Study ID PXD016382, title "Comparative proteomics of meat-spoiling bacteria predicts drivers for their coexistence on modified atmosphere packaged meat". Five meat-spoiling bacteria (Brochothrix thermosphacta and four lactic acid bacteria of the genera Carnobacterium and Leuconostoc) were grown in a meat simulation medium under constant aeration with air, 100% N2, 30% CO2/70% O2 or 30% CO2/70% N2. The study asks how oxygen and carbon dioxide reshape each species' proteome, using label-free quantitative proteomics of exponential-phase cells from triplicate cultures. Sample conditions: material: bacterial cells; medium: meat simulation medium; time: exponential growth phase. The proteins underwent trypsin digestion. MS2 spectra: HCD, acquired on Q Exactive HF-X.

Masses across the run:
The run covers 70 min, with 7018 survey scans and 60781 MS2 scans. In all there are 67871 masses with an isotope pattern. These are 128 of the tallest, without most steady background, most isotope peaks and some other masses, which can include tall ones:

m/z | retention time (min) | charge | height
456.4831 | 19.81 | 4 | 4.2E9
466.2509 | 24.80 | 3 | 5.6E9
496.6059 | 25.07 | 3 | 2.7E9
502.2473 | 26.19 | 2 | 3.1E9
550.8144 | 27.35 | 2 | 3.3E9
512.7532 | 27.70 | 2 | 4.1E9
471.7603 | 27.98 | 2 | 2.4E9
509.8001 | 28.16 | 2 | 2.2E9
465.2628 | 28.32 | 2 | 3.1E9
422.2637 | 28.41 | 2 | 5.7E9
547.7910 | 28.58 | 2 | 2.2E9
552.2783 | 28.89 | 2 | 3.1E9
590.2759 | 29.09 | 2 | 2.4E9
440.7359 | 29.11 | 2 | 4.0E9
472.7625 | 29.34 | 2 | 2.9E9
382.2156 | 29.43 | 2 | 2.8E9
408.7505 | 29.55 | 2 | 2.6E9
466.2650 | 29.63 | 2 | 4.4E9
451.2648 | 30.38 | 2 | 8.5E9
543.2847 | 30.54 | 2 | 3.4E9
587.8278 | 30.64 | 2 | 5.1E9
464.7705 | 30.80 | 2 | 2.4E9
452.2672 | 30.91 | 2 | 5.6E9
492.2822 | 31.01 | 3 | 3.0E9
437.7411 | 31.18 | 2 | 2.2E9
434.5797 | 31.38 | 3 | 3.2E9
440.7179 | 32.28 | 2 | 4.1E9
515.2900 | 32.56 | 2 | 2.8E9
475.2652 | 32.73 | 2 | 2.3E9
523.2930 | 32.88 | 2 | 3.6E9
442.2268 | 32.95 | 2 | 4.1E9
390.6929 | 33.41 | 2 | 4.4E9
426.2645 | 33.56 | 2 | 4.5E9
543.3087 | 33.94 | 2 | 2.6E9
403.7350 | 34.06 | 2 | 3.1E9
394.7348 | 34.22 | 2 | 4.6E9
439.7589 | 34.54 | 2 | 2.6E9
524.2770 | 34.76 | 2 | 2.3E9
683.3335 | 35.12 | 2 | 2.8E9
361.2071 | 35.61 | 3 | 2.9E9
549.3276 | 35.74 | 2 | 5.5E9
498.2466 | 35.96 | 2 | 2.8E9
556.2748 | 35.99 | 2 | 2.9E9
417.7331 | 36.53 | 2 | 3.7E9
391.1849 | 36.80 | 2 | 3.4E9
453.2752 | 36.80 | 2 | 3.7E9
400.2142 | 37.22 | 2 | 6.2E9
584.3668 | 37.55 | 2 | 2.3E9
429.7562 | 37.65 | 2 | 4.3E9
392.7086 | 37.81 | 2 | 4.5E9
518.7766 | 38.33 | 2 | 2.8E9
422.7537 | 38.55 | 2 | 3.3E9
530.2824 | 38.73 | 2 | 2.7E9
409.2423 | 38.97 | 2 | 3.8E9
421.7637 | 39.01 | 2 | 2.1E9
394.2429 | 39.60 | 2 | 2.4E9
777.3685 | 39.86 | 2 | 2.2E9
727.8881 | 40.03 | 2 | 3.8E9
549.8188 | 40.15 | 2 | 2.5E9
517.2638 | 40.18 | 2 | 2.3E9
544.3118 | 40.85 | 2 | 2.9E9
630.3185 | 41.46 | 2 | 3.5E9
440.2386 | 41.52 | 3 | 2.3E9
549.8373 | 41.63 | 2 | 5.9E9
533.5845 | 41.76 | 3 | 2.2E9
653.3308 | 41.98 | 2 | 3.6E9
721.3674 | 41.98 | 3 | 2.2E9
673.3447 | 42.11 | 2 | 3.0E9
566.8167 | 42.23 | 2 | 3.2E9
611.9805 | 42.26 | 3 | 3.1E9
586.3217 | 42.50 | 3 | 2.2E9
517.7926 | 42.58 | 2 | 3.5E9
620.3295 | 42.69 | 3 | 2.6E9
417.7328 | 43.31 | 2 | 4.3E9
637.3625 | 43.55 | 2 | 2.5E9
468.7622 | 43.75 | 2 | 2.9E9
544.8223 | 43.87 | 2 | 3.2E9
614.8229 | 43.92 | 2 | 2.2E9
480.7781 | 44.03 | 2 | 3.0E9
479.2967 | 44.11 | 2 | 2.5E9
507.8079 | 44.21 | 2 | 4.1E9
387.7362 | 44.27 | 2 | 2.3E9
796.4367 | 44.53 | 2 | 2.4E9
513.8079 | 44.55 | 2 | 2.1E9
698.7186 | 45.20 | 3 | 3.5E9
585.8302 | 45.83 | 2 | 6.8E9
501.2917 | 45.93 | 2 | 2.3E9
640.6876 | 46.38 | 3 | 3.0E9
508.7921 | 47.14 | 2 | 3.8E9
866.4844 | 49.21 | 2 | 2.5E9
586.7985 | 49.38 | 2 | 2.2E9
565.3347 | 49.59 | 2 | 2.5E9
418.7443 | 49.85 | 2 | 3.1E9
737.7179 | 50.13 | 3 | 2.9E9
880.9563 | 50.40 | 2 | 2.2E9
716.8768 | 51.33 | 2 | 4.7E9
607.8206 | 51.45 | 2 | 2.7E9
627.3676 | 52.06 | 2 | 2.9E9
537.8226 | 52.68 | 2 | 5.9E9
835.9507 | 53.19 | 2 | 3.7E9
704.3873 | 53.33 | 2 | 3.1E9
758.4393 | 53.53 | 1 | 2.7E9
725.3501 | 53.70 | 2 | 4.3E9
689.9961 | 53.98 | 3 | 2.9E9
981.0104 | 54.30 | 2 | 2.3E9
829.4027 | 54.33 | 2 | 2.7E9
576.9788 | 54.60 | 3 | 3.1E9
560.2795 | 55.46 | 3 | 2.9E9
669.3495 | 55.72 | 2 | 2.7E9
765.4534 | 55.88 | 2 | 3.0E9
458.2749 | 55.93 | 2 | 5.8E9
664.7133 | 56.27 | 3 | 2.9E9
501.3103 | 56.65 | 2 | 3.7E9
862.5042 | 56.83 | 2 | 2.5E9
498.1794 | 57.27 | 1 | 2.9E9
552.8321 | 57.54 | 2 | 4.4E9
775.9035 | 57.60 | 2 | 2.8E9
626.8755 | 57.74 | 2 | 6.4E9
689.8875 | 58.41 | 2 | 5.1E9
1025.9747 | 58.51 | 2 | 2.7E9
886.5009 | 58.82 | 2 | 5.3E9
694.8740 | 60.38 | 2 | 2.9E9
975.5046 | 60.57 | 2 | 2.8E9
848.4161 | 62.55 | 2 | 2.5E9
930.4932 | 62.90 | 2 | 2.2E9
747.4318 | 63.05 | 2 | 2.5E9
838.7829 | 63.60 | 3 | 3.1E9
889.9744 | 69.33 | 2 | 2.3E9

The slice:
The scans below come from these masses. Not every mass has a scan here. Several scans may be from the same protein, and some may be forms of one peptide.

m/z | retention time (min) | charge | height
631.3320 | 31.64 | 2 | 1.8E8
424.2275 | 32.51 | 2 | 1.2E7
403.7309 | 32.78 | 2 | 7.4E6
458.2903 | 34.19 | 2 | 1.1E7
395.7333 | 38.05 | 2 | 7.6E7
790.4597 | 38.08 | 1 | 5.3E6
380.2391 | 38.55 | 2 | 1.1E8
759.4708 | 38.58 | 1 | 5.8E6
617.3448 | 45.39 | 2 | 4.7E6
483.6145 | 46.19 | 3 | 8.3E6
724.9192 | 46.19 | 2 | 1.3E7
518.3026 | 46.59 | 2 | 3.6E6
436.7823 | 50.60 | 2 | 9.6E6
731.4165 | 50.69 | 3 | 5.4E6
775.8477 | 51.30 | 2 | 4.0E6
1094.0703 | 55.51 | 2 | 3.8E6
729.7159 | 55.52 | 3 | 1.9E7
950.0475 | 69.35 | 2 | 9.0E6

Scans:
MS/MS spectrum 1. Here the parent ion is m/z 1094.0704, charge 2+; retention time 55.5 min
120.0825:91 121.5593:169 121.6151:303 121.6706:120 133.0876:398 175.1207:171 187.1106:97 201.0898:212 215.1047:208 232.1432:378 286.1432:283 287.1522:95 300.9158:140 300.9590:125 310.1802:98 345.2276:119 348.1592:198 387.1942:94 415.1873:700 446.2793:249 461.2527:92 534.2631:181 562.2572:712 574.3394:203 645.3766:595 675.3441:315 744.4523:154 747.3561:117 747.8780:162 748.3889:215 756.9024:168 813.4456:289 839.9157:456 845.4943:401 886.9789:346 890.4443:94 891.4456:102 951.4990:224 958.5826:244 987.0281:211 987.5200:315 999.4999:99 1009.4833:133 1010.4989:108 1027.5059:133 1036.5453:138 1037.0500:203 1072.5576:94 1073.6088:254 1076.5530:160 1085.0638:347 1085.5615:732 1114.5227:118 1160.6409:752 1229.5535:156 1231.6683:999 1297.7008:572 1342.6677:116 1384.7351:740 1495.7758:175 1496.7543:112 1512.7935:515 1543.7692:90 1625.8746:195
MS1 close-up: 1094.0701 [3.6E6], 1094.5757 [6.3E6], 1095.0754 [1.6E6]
Proposed peptides:
1) DVAEFIQSHSDITVAQTIGR	99%
Peak identities:
- 1160.6409: y11
- 1384.7351: y13
- 1085.5615: parent-NH3²⁺
- 562.2572: b5
- 415.1873: b4
- 645.3766: y6
- 1297.7008: y12
- 1512.7935: y14
- 845.4943: y8
- 232.1432: y2
- 1085.0638: parent-H2O²⁺
- 886.9789: y16²⁺
- 675.3441: b6
- 813.4456: y15²⁺
- 286.1432: b3
- 1073.6088: y10
- 446.2793: y4
- 958.5826: y9
- 951.4990: y17²⁺
- 748.3889: y14-NH3²⁺
- 201.0898: internal AE
- 987.0281: y18²⁺
- 215.1047: b2
- 1037.0500: y19²⁺ M+1
- 574.3394: y5
- 348.1592: internal AEF
- 1625.8746: y15
- 534.2631: a5
- 1495.7758: y14-NH3
- 175.1207: y1
- 756.9024: y14²⁺
- 1229.5535: b11
- 744.4523: y7
- 1036.5453: y19²⁺
- 1027.5059: b9
- 1009.4833: b9-H2O
- 345.2276: y3
- 1114.5227: b10
- 891.4456: b8 M+1
- 999.4999: a9
- 187.1106: a2
- 387.1942: a4
- 890.4443: b8
- 120.0825: Imm-F

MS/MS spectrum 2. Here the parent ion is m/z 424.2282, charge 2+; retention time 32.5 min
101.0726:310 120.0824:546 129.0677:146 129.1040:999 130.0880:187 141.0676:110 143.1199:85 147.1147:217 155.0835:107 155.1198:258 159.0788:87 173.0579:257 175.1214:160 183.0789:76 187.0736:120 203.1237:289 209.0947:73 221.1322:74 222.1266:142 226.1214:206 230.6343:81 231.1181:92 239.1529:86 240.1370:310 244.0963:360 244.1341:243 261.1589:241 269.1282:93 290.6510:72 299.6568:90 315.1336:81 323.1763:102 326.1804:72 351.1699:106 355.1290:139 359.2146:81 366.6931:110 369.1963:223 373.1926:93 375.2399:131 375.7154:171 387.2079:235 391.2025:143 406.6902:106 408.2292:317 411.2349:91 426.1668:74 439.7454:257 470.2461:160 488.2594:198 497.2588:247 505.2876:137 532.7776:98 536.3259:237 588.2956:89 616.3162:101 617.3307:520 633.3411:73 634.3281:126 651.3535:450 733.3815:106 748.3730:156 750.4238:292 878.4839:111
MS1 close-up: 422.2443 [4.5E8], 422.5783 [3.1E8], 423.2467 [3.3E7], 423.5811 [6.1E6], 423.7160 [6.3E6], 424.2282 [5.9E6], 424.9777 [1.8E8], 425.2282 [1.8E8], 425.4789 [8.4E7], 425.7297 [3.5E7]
Proposed peptides:
1) VMAEIER	30%
Peak identities:
- 617.3307: y5
- 203.1237: a2
- 175.1214: y1
- 748.3730: y6
- 231.1181: b2

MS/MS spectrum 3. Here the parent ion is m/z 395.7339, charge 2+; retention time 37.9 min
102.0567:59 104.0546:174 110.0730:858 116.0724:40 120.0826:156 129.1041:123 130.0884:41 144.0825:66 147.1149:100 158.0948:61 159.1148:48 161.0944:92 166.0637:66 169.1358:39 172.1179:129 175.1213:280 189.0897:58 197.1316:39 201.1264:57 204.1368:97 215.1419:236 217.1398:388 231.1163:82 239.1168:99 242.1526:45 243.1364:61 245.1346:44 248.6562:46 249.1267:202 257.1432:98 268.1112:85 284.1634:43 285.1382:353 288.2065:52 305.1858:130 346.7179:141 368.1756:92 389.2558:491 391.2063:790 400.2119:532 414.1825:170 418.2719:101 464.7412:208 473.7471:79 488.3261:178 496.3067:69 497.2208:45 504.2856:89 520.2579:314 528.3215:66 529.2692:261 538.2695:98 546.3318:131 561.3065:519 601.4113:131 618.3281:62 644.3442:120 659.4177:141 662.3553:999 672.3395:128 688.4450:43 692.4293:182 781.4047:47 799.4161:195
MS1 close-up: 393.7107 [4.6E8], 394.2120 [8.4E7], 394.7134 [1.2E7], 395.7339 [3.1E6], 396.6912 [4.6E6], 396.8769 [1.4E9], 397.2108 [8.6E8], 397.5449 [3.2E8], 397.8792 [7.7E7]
Proposed peptides:
1) MLQLTGK	90%
Peak identities:
- 217.1398: a2
- 104.0546: Imm-M
- 659.4177: y6
- 546.3318: y5
- 305.1858: y3
- 129.1041: y1-H2O
- 418.2719: y4
- 147.1149: y1
- 204.1368: y2
- 528.3215: y5-H2O
- 201.1264: y4-NH3²⁺
- 245.1346: b2
- 130.0884: y1-NH3
Further peaks fit a co-eluting peptide: TSLVLTR (2+, m/z 395.25): y1 175.1213, b2 189.0897, y3 389.2558, y4 488.3261, y5 601.4113, y6 688.4450

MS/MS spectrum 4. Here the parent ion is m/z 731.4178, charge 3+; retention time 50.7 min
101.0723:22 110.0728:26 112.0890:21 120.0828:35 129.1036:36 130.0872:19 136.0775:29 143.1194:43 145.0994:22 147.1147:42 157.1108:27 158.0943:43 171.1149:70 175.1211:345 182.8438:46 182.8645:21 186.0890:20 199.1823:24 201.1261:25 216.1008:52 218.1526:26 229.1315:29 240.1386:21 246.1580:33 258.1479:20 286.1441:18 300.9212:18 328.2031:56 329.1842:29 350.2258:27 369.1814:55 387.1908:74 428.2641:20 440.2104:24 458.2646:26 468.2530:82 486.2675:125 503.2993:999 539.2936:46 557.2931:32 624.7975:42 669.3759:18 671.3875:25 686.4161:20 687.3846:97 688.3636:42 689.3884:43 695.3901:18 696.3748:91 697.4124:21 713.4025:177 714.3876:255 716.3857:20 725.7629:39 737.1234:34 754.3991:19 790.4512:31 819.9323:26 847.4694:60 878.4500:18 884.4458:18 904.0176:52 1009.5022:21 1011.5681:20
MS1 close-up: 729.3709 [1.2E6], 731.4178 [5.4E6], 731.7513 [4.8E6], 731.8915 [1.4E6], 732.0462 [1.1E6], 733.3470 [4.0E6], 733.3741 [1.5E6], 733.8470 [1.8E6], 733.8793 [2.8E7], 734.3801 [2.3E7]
Proposed peptides:
1) VASQLNGEGAISHANVIGLTIK	90%
Peak identities:
- 171.1149: b2
- 847.4694: y17²⁺
- 369.1814: b4-NH3
- 904.0176: y18²⁺
- 143.1194: a2
- 147.1147: y1
- 129.1036: y1-H2O
- 790.4512: y16²⁺
- 110.0728: Imm-H
- 101.0723: Imm-Q
- 240.1386: b3-H2O
- 697.4124: y14²⁺
- 258.1479: b3
- 1011.5681: y20²⁺
- 130.0872: y1-NH3

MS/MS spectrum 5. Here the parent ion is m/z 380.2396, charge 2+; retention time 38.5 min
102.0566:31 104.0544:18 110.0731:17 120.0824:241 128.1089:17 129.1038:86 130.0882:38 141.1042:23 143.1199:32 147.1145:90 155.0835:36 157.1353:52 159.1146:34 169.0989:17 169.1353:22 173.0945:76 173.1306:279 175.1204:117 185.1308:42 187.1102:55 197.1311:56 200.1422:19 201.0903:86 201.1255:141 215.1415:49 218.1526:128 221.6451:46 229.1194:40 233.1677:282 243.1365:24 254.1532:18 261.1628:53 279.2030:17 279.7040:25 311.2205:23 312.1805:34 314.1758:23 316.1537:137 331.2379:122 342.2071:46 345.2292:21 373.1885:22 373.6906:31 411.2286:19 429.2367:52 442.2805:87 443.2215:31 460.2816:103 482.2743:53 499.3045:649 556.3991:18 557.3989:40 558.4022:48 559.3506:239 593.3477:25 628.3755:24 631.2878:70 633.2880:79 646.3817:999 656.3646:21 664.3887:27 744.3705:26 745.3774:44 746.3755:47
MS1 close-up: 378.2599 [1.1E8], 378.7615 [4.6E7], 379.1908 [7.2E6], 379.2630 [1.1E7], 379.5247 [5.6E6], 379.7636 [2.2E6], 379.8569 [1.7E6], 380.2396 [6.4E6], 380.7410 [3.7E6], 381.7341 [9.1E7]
Proposed peptides:
1) ISVELAK	95%
Peak identities:
- 646.3817: y6
- 173.1306: a2
- 559.3506: y5
- 201.1255: b2
- 316.1537: internal SVE
- 218.1526: y2
- 331.2379: y3
- 460.2816: y4
- 147.1145: y1
- 129.1038: y1-H2O
- 187.1102: internal SV
- 429.2367: b4
- 157.1353: internal LA-CO
- 215.1415: internal EL-CO
- 342.2071: internal VEL
- 185.1308: internal LA
- 229.1194: internal VE
- 130.0882: y1-NH3
- 159.1146: internal SV-CO
- 102.0566: Imm-E
- 243.1365: internal EL
- 628.3755: y6-H2O
- 314.1758: internal ELA
- 200.1422: y2-H2O
- 411.2286: b4-H2O
- 169.0989: internal SV-H2O

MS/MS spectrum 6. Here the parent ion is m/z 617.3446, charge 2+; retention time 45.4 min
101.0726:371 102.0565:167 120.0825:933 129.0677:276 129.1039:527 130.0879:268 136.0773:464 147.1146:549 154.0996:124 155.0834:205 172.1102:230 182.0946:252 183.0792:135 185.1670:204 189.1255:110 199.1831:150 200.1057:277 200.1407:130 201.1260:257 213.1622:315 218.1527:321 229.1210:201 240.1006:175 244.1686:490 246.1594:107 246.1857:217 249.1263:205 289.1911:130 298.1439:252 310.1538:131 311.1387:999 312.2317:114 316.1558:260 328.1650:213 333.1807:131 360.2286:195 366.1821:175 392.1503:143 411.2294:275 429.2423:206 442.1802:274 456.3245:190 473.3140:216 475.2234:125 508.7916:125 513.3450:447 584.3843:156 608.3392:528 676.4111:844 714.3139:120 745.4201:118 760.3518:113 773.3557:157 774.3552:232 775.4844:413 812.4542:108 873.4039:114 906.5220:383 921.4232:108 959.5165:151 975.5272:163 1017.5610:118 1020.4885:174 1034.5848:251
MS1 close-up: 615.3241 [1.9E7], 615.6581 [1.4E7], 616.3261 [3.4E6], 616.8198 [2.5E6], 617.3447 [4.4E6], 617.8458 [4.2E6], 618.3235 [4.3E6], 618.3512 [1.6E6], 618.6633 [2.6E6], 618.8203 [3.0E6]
Proposed peptides:
1) QAQMVYGPLVK	99%
Peak identities:
- 311.1387: b3-NH3
- 676.4111: y6
- 147.1146: y1
- 608.3392: parent-H2O²⁺
- 129.1039: y1-H2O
- 136.0773: Imm-Y
- 513.3450: y5
- 775.4844: y7
- 906.5220: y8
- 101.0726: a1
- 213.1622: internal LV
- 200.1057: b2
- 442.1802: b4-NH3
- 130.0879: y1-NH3
- 182.0946: b2-H2O
- 1034.5848: y9
- 172.1102: a2
- 246.1857: y2
- 328.1650: b3
- 155.0834: internal GP
- 185.1670: internal LV-CO
- 456.3245: y4
- 183.0792: b2-NH3
- 310.1538: b3-H2O
- 1017.5610: y9-NH3
- 760.3518: b7-H2O

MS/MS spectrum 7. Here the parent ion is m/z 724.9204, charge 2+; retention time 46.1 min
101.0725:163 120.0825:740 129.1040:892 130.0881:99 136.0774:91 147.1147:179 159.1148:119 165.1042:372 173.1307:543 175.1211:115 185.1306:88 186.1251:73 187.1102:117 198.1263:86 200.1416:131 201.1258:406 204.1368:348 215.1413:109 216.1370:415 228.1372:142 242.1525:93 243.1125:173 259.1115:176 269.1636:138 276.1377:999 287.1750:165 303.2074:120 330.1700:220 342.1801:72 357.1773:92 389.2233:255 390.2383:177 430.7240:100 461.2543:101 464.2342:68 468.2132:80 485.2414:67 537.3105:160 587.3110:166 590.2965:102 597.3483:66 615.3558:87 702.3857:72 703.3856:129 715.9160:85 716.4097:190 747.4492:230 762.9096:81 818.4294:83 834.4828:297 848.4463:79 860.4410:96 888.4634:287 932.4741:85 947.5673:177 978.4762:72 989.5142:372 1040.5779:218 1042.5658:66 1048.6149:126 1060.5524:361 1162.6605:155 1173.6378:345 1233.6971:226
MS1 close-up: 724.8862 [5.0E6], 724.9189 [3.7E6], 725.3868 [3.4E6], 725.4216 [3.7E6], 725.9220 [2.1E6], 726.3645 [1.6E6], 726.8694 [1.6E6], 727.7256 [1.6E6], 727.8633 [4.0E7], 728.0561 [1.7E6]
Proposed peptides:
1) SKANTLSPIFSVGK	99%
Peak identities:
- 129.1040: y1-H2O
- 120.0825: Imm-F
- 216.1370: b2
- 204.1368: y2
- 834.4828: y8
- 747.4492: y7
- 1233.6971: y12
- 716.4097: parent-NH3²⁺
- 147.1147: y1
- 390.2383: y4
- 947.5673: y9
- 287.1750: b3
- 537.3105: y5
- 1162.6605: y11
- 269.1636: b3-H2O
- 1048.6149: y10
- 303.2074: y3
- 187.1102: y2-NH3
- 130.0881: y1-NH3
- 615.3558: b6
- 198.1263: b2-H2O
- 715.9160: parent-H2O²⁺
- 186.1251: y2-H2O
- 702.3857: b7
- 485.2414: b5-NH3
- 597.3483: b6-H2O
- 1042.5658: b10-NH3

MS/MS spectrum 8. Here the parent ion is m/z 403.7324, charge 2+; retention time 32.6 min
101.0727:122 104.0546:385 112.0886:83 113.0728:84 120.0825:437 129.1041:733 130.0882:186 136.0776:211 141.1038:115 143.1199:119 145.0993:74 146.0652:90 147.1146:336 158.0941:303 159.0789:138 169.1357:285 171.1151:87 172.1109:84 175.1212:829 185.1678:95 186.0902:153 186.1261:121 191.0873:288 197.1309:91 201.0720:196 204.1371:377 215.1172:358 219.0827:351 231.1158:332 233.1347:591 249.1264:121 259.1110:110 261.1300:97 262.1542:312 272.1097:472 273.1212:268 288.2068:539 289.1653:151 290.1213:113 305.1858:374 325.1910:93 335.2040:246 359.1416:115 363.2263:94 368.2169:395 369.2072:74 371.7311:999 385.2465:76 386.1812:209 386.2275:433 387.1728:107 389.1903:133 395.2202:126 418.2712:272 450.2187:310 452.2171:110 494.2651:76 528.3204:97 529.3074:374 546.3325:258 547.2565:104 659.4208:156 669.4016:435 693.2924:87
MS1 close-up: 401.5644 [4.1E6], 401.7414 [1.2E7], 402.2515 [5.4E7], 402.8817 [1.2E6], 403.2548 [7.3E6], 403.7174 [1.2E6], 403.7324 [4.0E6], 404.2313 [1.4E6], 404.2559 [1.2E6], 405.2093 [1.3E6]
Against scan 3, the neutral mass is about 16.00 Da heavier. Recurring here: scan 3's y1, y2, y3, y4, y5 and y6. Shifted by that mass: scan 3's b2 to 261.1300.
Proposed peptides:
1) M(ox)LQLTGK	99%
Peak identities:
- 371.7311: parent-CH4SO²⁺
- 129.1041: y1-H2O
- 233.1347: a2
- 104.0546: Imm-M
- 204.1371: y2
- 305.1858: y3
- 529.3074: y5-NH3
- 147.1146: y1
- 418.2712: y4
- 546.3325: y5
- 130.0882: y1-NH3
- 659.4208: y6
- 389.1903: b3
- 395.2202: parent-NH3²⁺
- 101.0727: Imm-Q
- 186.1261: y2-H2O
- 261.1300: b2
- 528.3204: y5-H2O
- 325.1910: b3-CH4SO
- 197.1309: b2-CH4SO

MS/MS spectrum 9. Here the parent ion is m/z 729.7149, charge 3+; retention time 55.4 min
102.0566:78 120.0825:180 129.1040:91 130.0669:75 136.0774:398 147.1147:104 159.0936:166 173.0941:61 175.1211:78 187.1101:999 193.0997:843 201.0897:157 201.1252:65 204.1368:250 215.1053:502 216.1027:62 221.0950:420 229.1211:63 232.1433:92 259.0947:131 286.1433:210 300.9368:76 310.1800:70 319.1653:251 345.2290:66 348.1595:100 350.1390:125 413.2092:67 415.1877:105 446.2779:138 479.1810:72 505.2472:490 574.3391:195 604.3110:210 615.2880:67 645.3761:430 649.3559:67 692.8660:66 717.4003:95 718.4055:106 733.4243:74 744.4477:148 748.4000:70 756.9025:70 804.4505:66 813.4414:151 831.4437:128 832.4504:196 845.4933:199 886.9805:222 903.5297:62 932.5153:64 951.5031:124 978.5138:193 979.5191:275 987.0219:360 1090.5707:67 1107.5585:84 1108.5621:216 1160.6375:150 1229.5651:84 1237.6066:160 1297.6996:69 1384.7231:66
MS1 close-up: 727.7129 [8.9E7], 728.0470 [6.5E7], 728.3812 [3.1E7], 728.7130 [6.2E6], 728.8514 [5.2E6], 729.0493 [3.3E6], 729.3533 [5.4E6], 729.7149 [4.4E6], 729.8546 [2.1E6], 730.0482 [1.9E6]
The same neutral mass as scan 1, in a different charge state and at about the same time. Recurring here: scan 1's y11, y12, y13, y14²⁺, y15²⁺, y16²⁺, y17²⁺ and y18²⁺.
Proposed peptides:
1) DVAEFIQSHSDITVAQTIGR	99%
Peak identities:
- 187.1101: a2
- 215.1053: b2
- 505.2472: b9-H2O²⁺
- 645.3761: y6
- 987.0219: y18²⁺
- 886.9805: y16²⁺
- 286.1433: b3
- 845.4933: y8
- 574.3391: y5
- 978.5138: y18-NH3²⁺
- 120.0825: Imm-F
- 201.0897: internal AE
- 813.4414: y15²⁺
- 1160.6375: y11
- 744.4477: y7
- 446.2779: y4
- 951.5031: y17²⁺
- 415.1877: b4
- 348.1595: internal AEF
- 232.1433: y2
- 1229.5651: b11
- 102.0566: Imm-E
- 175.1211: y1
- 756.9025: y14²⁺
- 1297.6996: y12
- 615.2880: b11²⁺
- 649.3559: y12²⁺
- 345.2290: y3
- 1384.7231: y13
- 692.8660: y13²⁺
- 201.1252: internal TV
- 229.1211: internal DI
- 216.1027: internal QS
- 173.0941: internal AE-CO

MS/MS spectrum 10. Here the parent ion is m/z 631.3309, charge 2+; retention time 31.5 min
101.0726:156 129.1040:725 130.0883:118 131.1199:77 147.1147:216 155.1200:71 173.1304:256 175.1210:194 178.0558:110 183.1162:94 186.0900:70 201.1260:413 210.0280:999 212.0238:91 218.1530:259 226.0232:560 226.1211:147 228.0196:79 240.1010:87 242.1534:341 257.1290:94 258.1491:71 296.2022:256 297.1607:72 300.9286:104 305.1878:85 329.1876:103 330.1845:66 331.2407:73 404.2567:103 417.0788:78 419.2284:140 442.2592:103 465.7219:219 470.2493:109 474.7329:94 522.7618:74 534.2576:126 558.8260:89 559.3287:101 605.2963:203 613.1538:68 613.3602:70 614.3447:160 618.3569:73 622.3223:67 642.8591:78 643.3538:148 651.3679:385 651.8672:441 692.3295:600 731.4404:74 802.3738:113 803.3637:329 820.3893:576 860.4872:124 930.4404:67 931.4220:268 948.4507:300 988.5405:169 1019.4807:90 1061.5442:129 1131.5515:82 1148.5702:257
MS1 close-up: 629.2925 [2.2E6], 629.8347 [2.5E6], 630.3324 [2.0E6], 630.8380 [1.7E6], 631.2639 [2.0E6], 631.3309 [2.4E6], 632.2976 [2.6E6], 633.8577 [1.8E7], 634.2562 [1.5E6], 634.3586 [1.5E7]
Proposed peptides:
1) ISLQQSADNSAK	99%
Peak identities:
- 129.1040: y1-H2O
- 692.3295: y7
- 820.3893: y8
- 201.1260: b2
- 242.1534: internal LQ
- 803.3637: y8-NH3
- 948.4507: y9
- 931.4220: y9-NH3
- 218.1530: y2
- 1148.5702: y11
- 173.1304: a2
- 296.2022: b3-H2O
- 465.7219: y9-H2O²⁺
- 147.1147: y1
- 605.2963: y6
- 101.0726: Imm-Q
- 419.2284: y4
- 1061.5442: y10
- 534.2576: y5
- 130.0883: y1-NH3
- 802.3738: y8-H2O
- 329.1876: internal SLQ
- 183.1162: b2-H2O
- 474.7329: y9²⁺
- 257.1290: internal QQ
- 305.1878: y3
- 1131.5515: y11-NH3
- 522.7618: y10-NH3²⁺
- 622.3223: parent-H2O²⁺
- 930.4404: y9-H2O

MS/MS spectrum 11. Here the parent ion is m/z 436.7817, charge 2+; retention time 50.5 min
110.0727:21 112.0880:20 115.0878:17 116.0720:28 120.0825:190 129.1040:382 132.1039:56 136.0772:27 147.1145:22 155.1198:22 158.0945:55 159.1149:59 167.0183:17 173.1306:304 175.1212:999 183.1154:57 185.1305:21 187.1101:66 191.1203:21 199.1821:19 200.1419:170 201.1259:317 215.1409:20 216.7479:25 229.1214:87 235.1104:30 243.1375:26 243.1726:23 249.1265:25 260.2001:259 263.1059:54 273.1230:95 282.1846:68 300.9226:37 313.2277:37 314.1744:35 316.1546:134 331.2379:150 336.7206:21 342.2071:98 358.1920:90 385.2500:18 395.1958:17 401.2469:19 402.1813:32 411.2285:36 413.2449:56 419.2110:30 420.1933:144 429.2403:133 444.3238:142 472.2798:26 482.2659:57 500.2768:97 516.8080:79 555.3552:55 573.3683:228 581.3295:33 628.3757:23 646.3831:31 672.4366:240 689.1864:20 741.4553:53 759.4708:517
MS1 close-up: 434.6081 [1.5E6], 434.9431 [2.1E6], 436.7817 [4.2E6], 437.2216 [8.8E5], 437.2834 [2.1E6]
Compared with scan 5, this peptide measures about 113.08 Da heavier. The peaks in common include scan 5's b2 and b4. Shifted by that mass: scan 5's y1 to 260.2001 (y2 here), y2 to 331.2379 (y3 here), y3 to 444.3238 (y4 here), y4 to 573.3683 (y5 here), y5 to 672.4366 (y6 here).
Proposed peptides:
1) ISVELAKI	99%
Peak identities:
- 759.4708: y7
- 201.1259: b2
- 173.1306: a2
- 260.2001: y2
- 672.4366: y6
- 573.3683: y5
- 200.1419: internal AK
- 331.2379: y3
- 444.3238: y4
- 316.1546: internal SVE
- 429.2403: b4
- 342.2071: internal VEL
- 229.1214: internal VE
- 282.1846: b3-H2O
- 187.1101: internal SV
- 159.1149: internal SV-CO
- 183.1154: b2-H2O
- 132.1039: y1
- 413.2449: internal VELA
- 555.3552: y5-H2O
- 741.4553: b7
- 313.2277: y3-H2O
- 411.2285: b4-H2O
- 314.1744: internal ELA
- 243.1375: internal EL
- 243.1726: y2-NH3
- 336.7206: y6²⁺
- 185.1305: internal LA
- 215.1409: internal EL-CO
- 401.2469: a4

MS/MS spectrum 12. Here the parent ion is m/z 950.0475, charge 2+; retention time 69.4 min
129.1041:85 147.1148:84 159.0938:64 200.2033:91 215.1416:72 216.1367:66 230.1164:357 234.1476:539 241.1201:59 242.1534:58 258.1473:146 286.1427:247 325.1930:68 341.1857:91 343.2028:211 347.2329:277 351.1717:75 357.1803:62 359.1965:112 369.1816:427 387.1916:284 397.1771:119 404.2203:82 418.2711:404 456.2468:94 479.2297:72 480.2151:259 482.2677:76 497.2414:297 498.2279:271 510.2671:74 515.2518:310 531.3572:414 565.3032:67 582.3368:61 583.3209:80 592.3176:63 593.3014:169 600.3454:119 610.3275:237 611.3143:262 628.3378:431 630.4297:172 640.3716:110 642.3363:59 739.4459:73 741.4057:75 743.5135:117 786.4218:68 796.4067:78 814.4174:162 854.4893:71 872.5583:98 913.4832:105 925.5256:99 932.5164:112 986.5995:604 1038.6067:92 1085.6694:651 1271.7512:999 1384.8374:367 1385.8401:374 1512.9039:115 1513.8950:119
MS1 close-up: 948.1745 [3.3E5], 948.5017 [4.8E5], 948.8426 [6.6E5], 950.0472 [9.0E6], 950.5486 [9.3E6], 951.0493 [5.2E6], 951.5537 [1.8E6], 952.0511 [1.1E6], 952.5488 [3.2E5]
Proposed peptides:
1) N(deam)GLTQLWVNELVLAISK	98%
Peak identities:
- 1271.7512: y11
- 1085.6694: y10
- 986.5995: y9
- 234.1476: y2
- 628.3378: b6
- 369.1816: b4-H2O
- 531.3572: y5
- 418.2711: y4
- 1385.8401: y12 M+1
- 1384.8374: y12
- 230.1164: internal TQ
- 515.2518: b5
- 497.2414: b5-H2O
- 387.1916: b4
- 347.2329: y3
- 498.2279: b5-NH3
- 611.3143: b6-NH3
- 286.1427: b3
- 610.3275: b6-H2O
- 343.2028: internal LTQ
- 630.4297: y6
- 814.4174: b7
- 258.1473: a3
- 600.3454: a6
- 1513.8950: y13 M+1
- 743.5135: y7
- 1512.9039: y13
- 359.1965: a4
- 913.4832: b8
- 872.5583: y8
- 129.1041: y1-H2O
- 147.1148: y1
- 796.4067: b7-H2O
- 215.1416: internal LT
- 325.1930: internal LTQ-H2O
- 786.4218: a7
- 216.1367: y2-H2O
- 159.0938: Imm-W
- 357.1803: internal NEL
- 242.1534: internal QL

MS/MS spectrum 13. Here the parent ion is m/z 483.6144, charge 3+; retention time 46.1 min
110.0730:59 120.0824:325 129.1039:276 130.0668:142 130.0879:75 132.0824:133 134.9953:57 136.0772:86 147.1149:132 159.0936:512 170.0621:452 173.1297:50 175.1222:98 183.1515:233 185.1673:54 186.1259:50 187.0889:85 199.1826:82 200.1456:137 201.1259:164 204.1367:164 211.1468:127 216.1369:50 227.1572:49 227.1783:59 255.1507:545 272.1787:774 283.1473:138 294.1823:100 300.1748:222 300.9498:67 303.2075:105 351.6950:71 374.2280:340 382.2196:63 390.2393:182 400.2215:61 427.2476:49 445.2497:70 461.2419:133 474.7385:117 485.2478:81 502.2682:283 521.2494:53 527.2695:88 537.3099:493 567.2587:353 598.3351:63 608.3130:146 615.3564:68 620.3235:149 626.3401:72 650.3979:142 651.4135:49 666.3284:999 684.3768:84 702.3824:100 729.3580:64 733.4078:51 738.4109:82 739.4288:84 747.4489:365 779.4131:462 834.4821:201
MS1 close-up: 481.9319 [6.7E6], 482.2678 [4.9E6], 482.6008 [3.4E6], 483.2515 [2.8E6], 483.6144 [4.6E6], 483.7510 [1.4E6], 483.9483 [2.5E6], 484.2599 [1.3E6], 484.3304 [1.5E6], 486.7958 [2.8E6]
The same neutral mass as scan 7, at another charge and at about the same time. Shared peaks include that scan's b7, y1, y2, y3, y4, y5, y7 and y8.
Proposed peptides:
1) SKANTLSPIFSVGK	99%
Peak identities:
- 537.3099: y5
- 747.4489: y7
- 374.2280: y7²⁺
- 120.0824: Imm-F
- 502.2682: b5
- 129.1039: y1-H2O
- 834.4821: y8
- 390.2393: y4
- 204.1367: y2
- 650.3979: y6
- 147.1149: y1
- 303.2075: y3
- 702.3824: b7
- 684.3768: b7-H2O
- 130.0879: y1-NH3
- 351.6950: b7²⁺
- 445.2497: internal SPIF
- 615.3564: b6
- 400.2215: b8²⁺
- 216.1369: b2
- 186.1259: y2-H2O

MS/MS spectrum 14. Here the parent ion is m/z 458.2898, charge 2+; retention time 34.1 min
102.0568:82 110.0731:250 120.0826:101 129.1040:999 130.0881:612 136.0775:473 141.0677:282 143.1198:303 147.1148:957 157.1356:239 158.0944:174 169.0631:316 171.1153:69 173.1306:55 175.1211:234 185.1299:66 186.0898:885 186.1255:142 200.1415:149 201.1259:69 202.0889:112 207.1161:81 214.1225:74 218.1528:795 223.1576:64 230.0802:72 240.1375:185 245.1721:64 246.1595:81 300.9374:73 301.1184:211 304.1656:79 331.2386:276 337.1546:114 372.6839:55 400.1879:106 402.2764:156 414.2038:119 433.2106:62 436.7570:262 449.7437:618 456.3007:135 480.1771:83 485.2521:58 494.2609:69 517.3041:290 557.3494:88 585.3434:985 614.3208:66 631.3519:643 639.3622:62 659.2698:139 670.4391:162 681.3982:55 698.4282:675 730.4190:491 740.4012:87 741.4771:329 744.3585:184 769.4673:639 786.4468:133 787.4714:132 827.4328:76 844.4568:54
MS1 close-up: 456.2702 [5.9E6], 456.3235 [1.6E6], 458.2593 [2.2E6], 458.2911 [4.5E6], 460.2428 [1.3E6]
Against scan 5, this peptide measures about 156.10 Da heavier. Recurring here: that scan's y1, y2 and y3. Moved by the same mass: scan 5's b4 to 585.3434 (b5 here).
Proposed peptides:
1) RISVELAK	98%
Peak identities:
- 129.1040: y1-H2O
- 585.3434: b5
- 147.1148: y1
- 218.1528: y2
- 698.4282: b6
- 769.4673: b7
- 130.0881: y1-NH3
- 741.4771: a7
- 331.2386: y3
- 200.1415: y2-H2O
- 456.3007: b4
- 557.3494: a5
- 102.0568: Imm-E
- 201.1259: y2-NH3
- 681.3982: b6-NH3

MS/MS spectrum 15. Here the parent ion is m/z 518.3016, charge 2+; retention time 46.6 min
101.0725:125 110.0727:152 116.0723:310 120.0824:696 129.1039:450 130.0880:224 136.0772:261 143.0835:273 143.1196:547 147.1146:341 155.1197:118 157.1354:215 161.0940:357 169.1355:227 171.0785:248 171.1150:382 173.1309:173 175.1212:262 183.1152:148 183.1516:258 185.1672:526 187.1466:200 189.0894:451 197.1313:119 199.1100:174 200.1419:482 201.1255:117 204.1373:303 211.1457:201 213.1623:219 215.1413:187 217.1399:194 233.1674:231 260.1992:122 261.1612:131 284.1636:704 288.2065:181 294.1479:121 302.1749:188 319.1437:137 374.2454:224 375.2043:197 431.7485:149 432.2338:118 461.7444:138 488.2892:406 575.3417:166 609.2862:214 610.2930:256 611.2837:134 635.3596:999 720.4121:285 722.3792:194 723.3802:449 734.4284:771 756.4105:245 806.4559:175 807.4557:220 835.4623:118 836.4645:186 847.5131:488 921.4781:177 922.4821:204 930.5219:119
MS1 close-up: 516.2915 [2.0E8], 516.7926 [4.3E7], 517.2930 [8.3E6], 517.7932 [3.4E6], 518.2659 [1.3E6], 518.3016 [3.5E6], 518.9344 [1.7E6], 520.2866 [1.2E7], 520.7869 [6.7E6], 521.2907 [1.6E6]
Proposed peptides:
1) STLVFNGIGK	99%
Peak identities:
- 635.3596: y6
- 734.4284: y7
- 284.1636: b3-H2O
- 120.0824: Imm-F
- 847.5131: y8
- 189.0894: b2
- 129.1039: y1-H2O
- 488.2892: y5
- 161.0940: a2
- 147.1146: y1
- 204.1373: y2
- 171.0785: b2-H2O
- 130.0880: y1-NH3
- 374.2454: y4
- 302.1749: b3
- 319.1437: internal FNG

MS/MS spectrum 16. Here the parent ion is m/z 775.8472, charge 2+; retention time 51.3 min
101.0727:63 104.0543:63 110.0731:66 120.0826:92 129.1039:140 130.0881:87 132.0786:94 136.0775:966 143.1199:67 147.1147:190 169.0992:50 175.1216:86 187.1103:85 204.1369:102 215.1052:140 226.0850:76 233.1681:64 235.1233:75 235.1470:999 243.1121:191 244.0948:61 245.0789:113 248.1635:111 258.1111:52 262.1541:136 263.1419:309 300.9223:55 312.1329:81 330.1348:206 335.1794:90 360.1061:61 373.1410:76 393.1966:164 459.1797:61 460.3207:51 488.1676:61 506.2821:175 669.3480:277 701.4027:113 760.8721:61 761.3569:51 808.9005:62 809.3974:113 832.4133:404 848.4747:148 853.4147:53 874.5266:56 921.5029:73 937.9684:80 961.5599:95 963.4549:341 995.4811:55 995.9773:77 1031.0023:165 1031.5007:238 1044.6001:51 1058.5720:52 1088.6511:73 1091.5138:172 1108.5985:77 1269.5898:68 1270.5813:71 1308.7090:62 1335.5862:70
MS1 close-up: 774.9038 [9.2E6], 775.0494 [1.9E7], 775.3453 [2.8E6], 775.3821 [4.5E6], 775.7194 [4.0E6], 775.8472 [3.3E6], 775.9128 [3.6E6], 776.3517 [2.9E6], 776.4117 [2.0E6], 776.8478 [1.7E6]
Proposed peptides:
1) VDDEQMYYLMSR with an M+1 precursor	99%
Peak identities:
- 136.0775: Imm-Y
- 832.4133: y6
- 963.4549: y7
- 669.3480: y5
- 330.1348: b3
- 506.2821: y4
- 1091.5138: y8
- 393.1966: y3
- 215.1052: b2
- 262.1541: y2
- 175.1216: y1
- 187.1103: a2
- 373.1410: internal DEQ
- 1335.5862: y10
- 104.0543: Imm-M
- 101.0727: Imm-Q
- 488.1676: internal DDEQ
- 360.1061: internal DDE
- 459.1797: b4

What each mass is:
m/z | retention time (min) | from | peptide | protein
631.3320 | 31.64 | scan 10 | ISLQQSADNSAK | yhbY
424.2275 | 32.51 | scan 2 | VMAEIER (only a guess) | sufD, if the peptide is right
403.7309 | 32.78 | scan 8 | M(ox)LQLTGK | yhbY
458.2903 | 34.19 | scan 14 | RISVELAK | yhbY
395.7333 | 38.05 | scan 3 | MLQLTGK | yhbY
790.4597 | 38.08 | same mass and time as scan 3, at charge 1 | MLQLTGK | yhbY
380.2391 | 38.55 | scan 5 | ISVELAK | yhbY
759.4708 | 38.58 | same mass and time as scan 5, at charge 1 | ISVELAK | yhbY
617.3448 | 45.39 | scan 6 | QAQMVYGPLVK | sufD
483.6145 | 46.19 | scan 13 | SKANTLSPIFSVGK | yhbY
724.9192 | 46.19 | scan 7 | SKANTLSPIFSVGK | yhbY
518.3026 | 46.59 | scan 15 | STLVFNGIGK | sufD
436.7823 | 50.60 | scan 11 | ISVELAKI | yhbY
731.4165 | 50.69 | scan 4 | VASQLNGEGAISHANVIGLTIK | sufD
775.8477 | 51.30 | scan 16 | VDDEQMYYLMSR with an M+1 precursor | sufD
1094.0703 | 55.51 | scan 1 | DVAEFIQSHSDITVAQTIGR | yhbY
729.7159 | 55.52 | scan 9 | DVAEFIQSHSDITVAQTIGR | yhbY
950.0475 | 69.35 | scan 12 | N(deam)GLTQLWVNELVLAISK | yhbY

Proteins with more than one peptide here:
- Scans 1, 3, 5, 7, 8, 9, 10, 11, 12, 13 and 14: 8 peptides of Ribosome assembly RNA-binding protein YhbY (yhbY, A0AB35FXC1). These scans cover residues 1-7, 14-44, 50-81 and 96-104 of its 104 residues.
- Scans 4, 6, 15 and 16: 4 peptides of Fe-S cluster assembly protein SufD (sufD, A0AB35G177). These scans cover residues 76-86, 228-249, 280-289 and 338-349 of its 394 residues. Scan 2 may belong here too.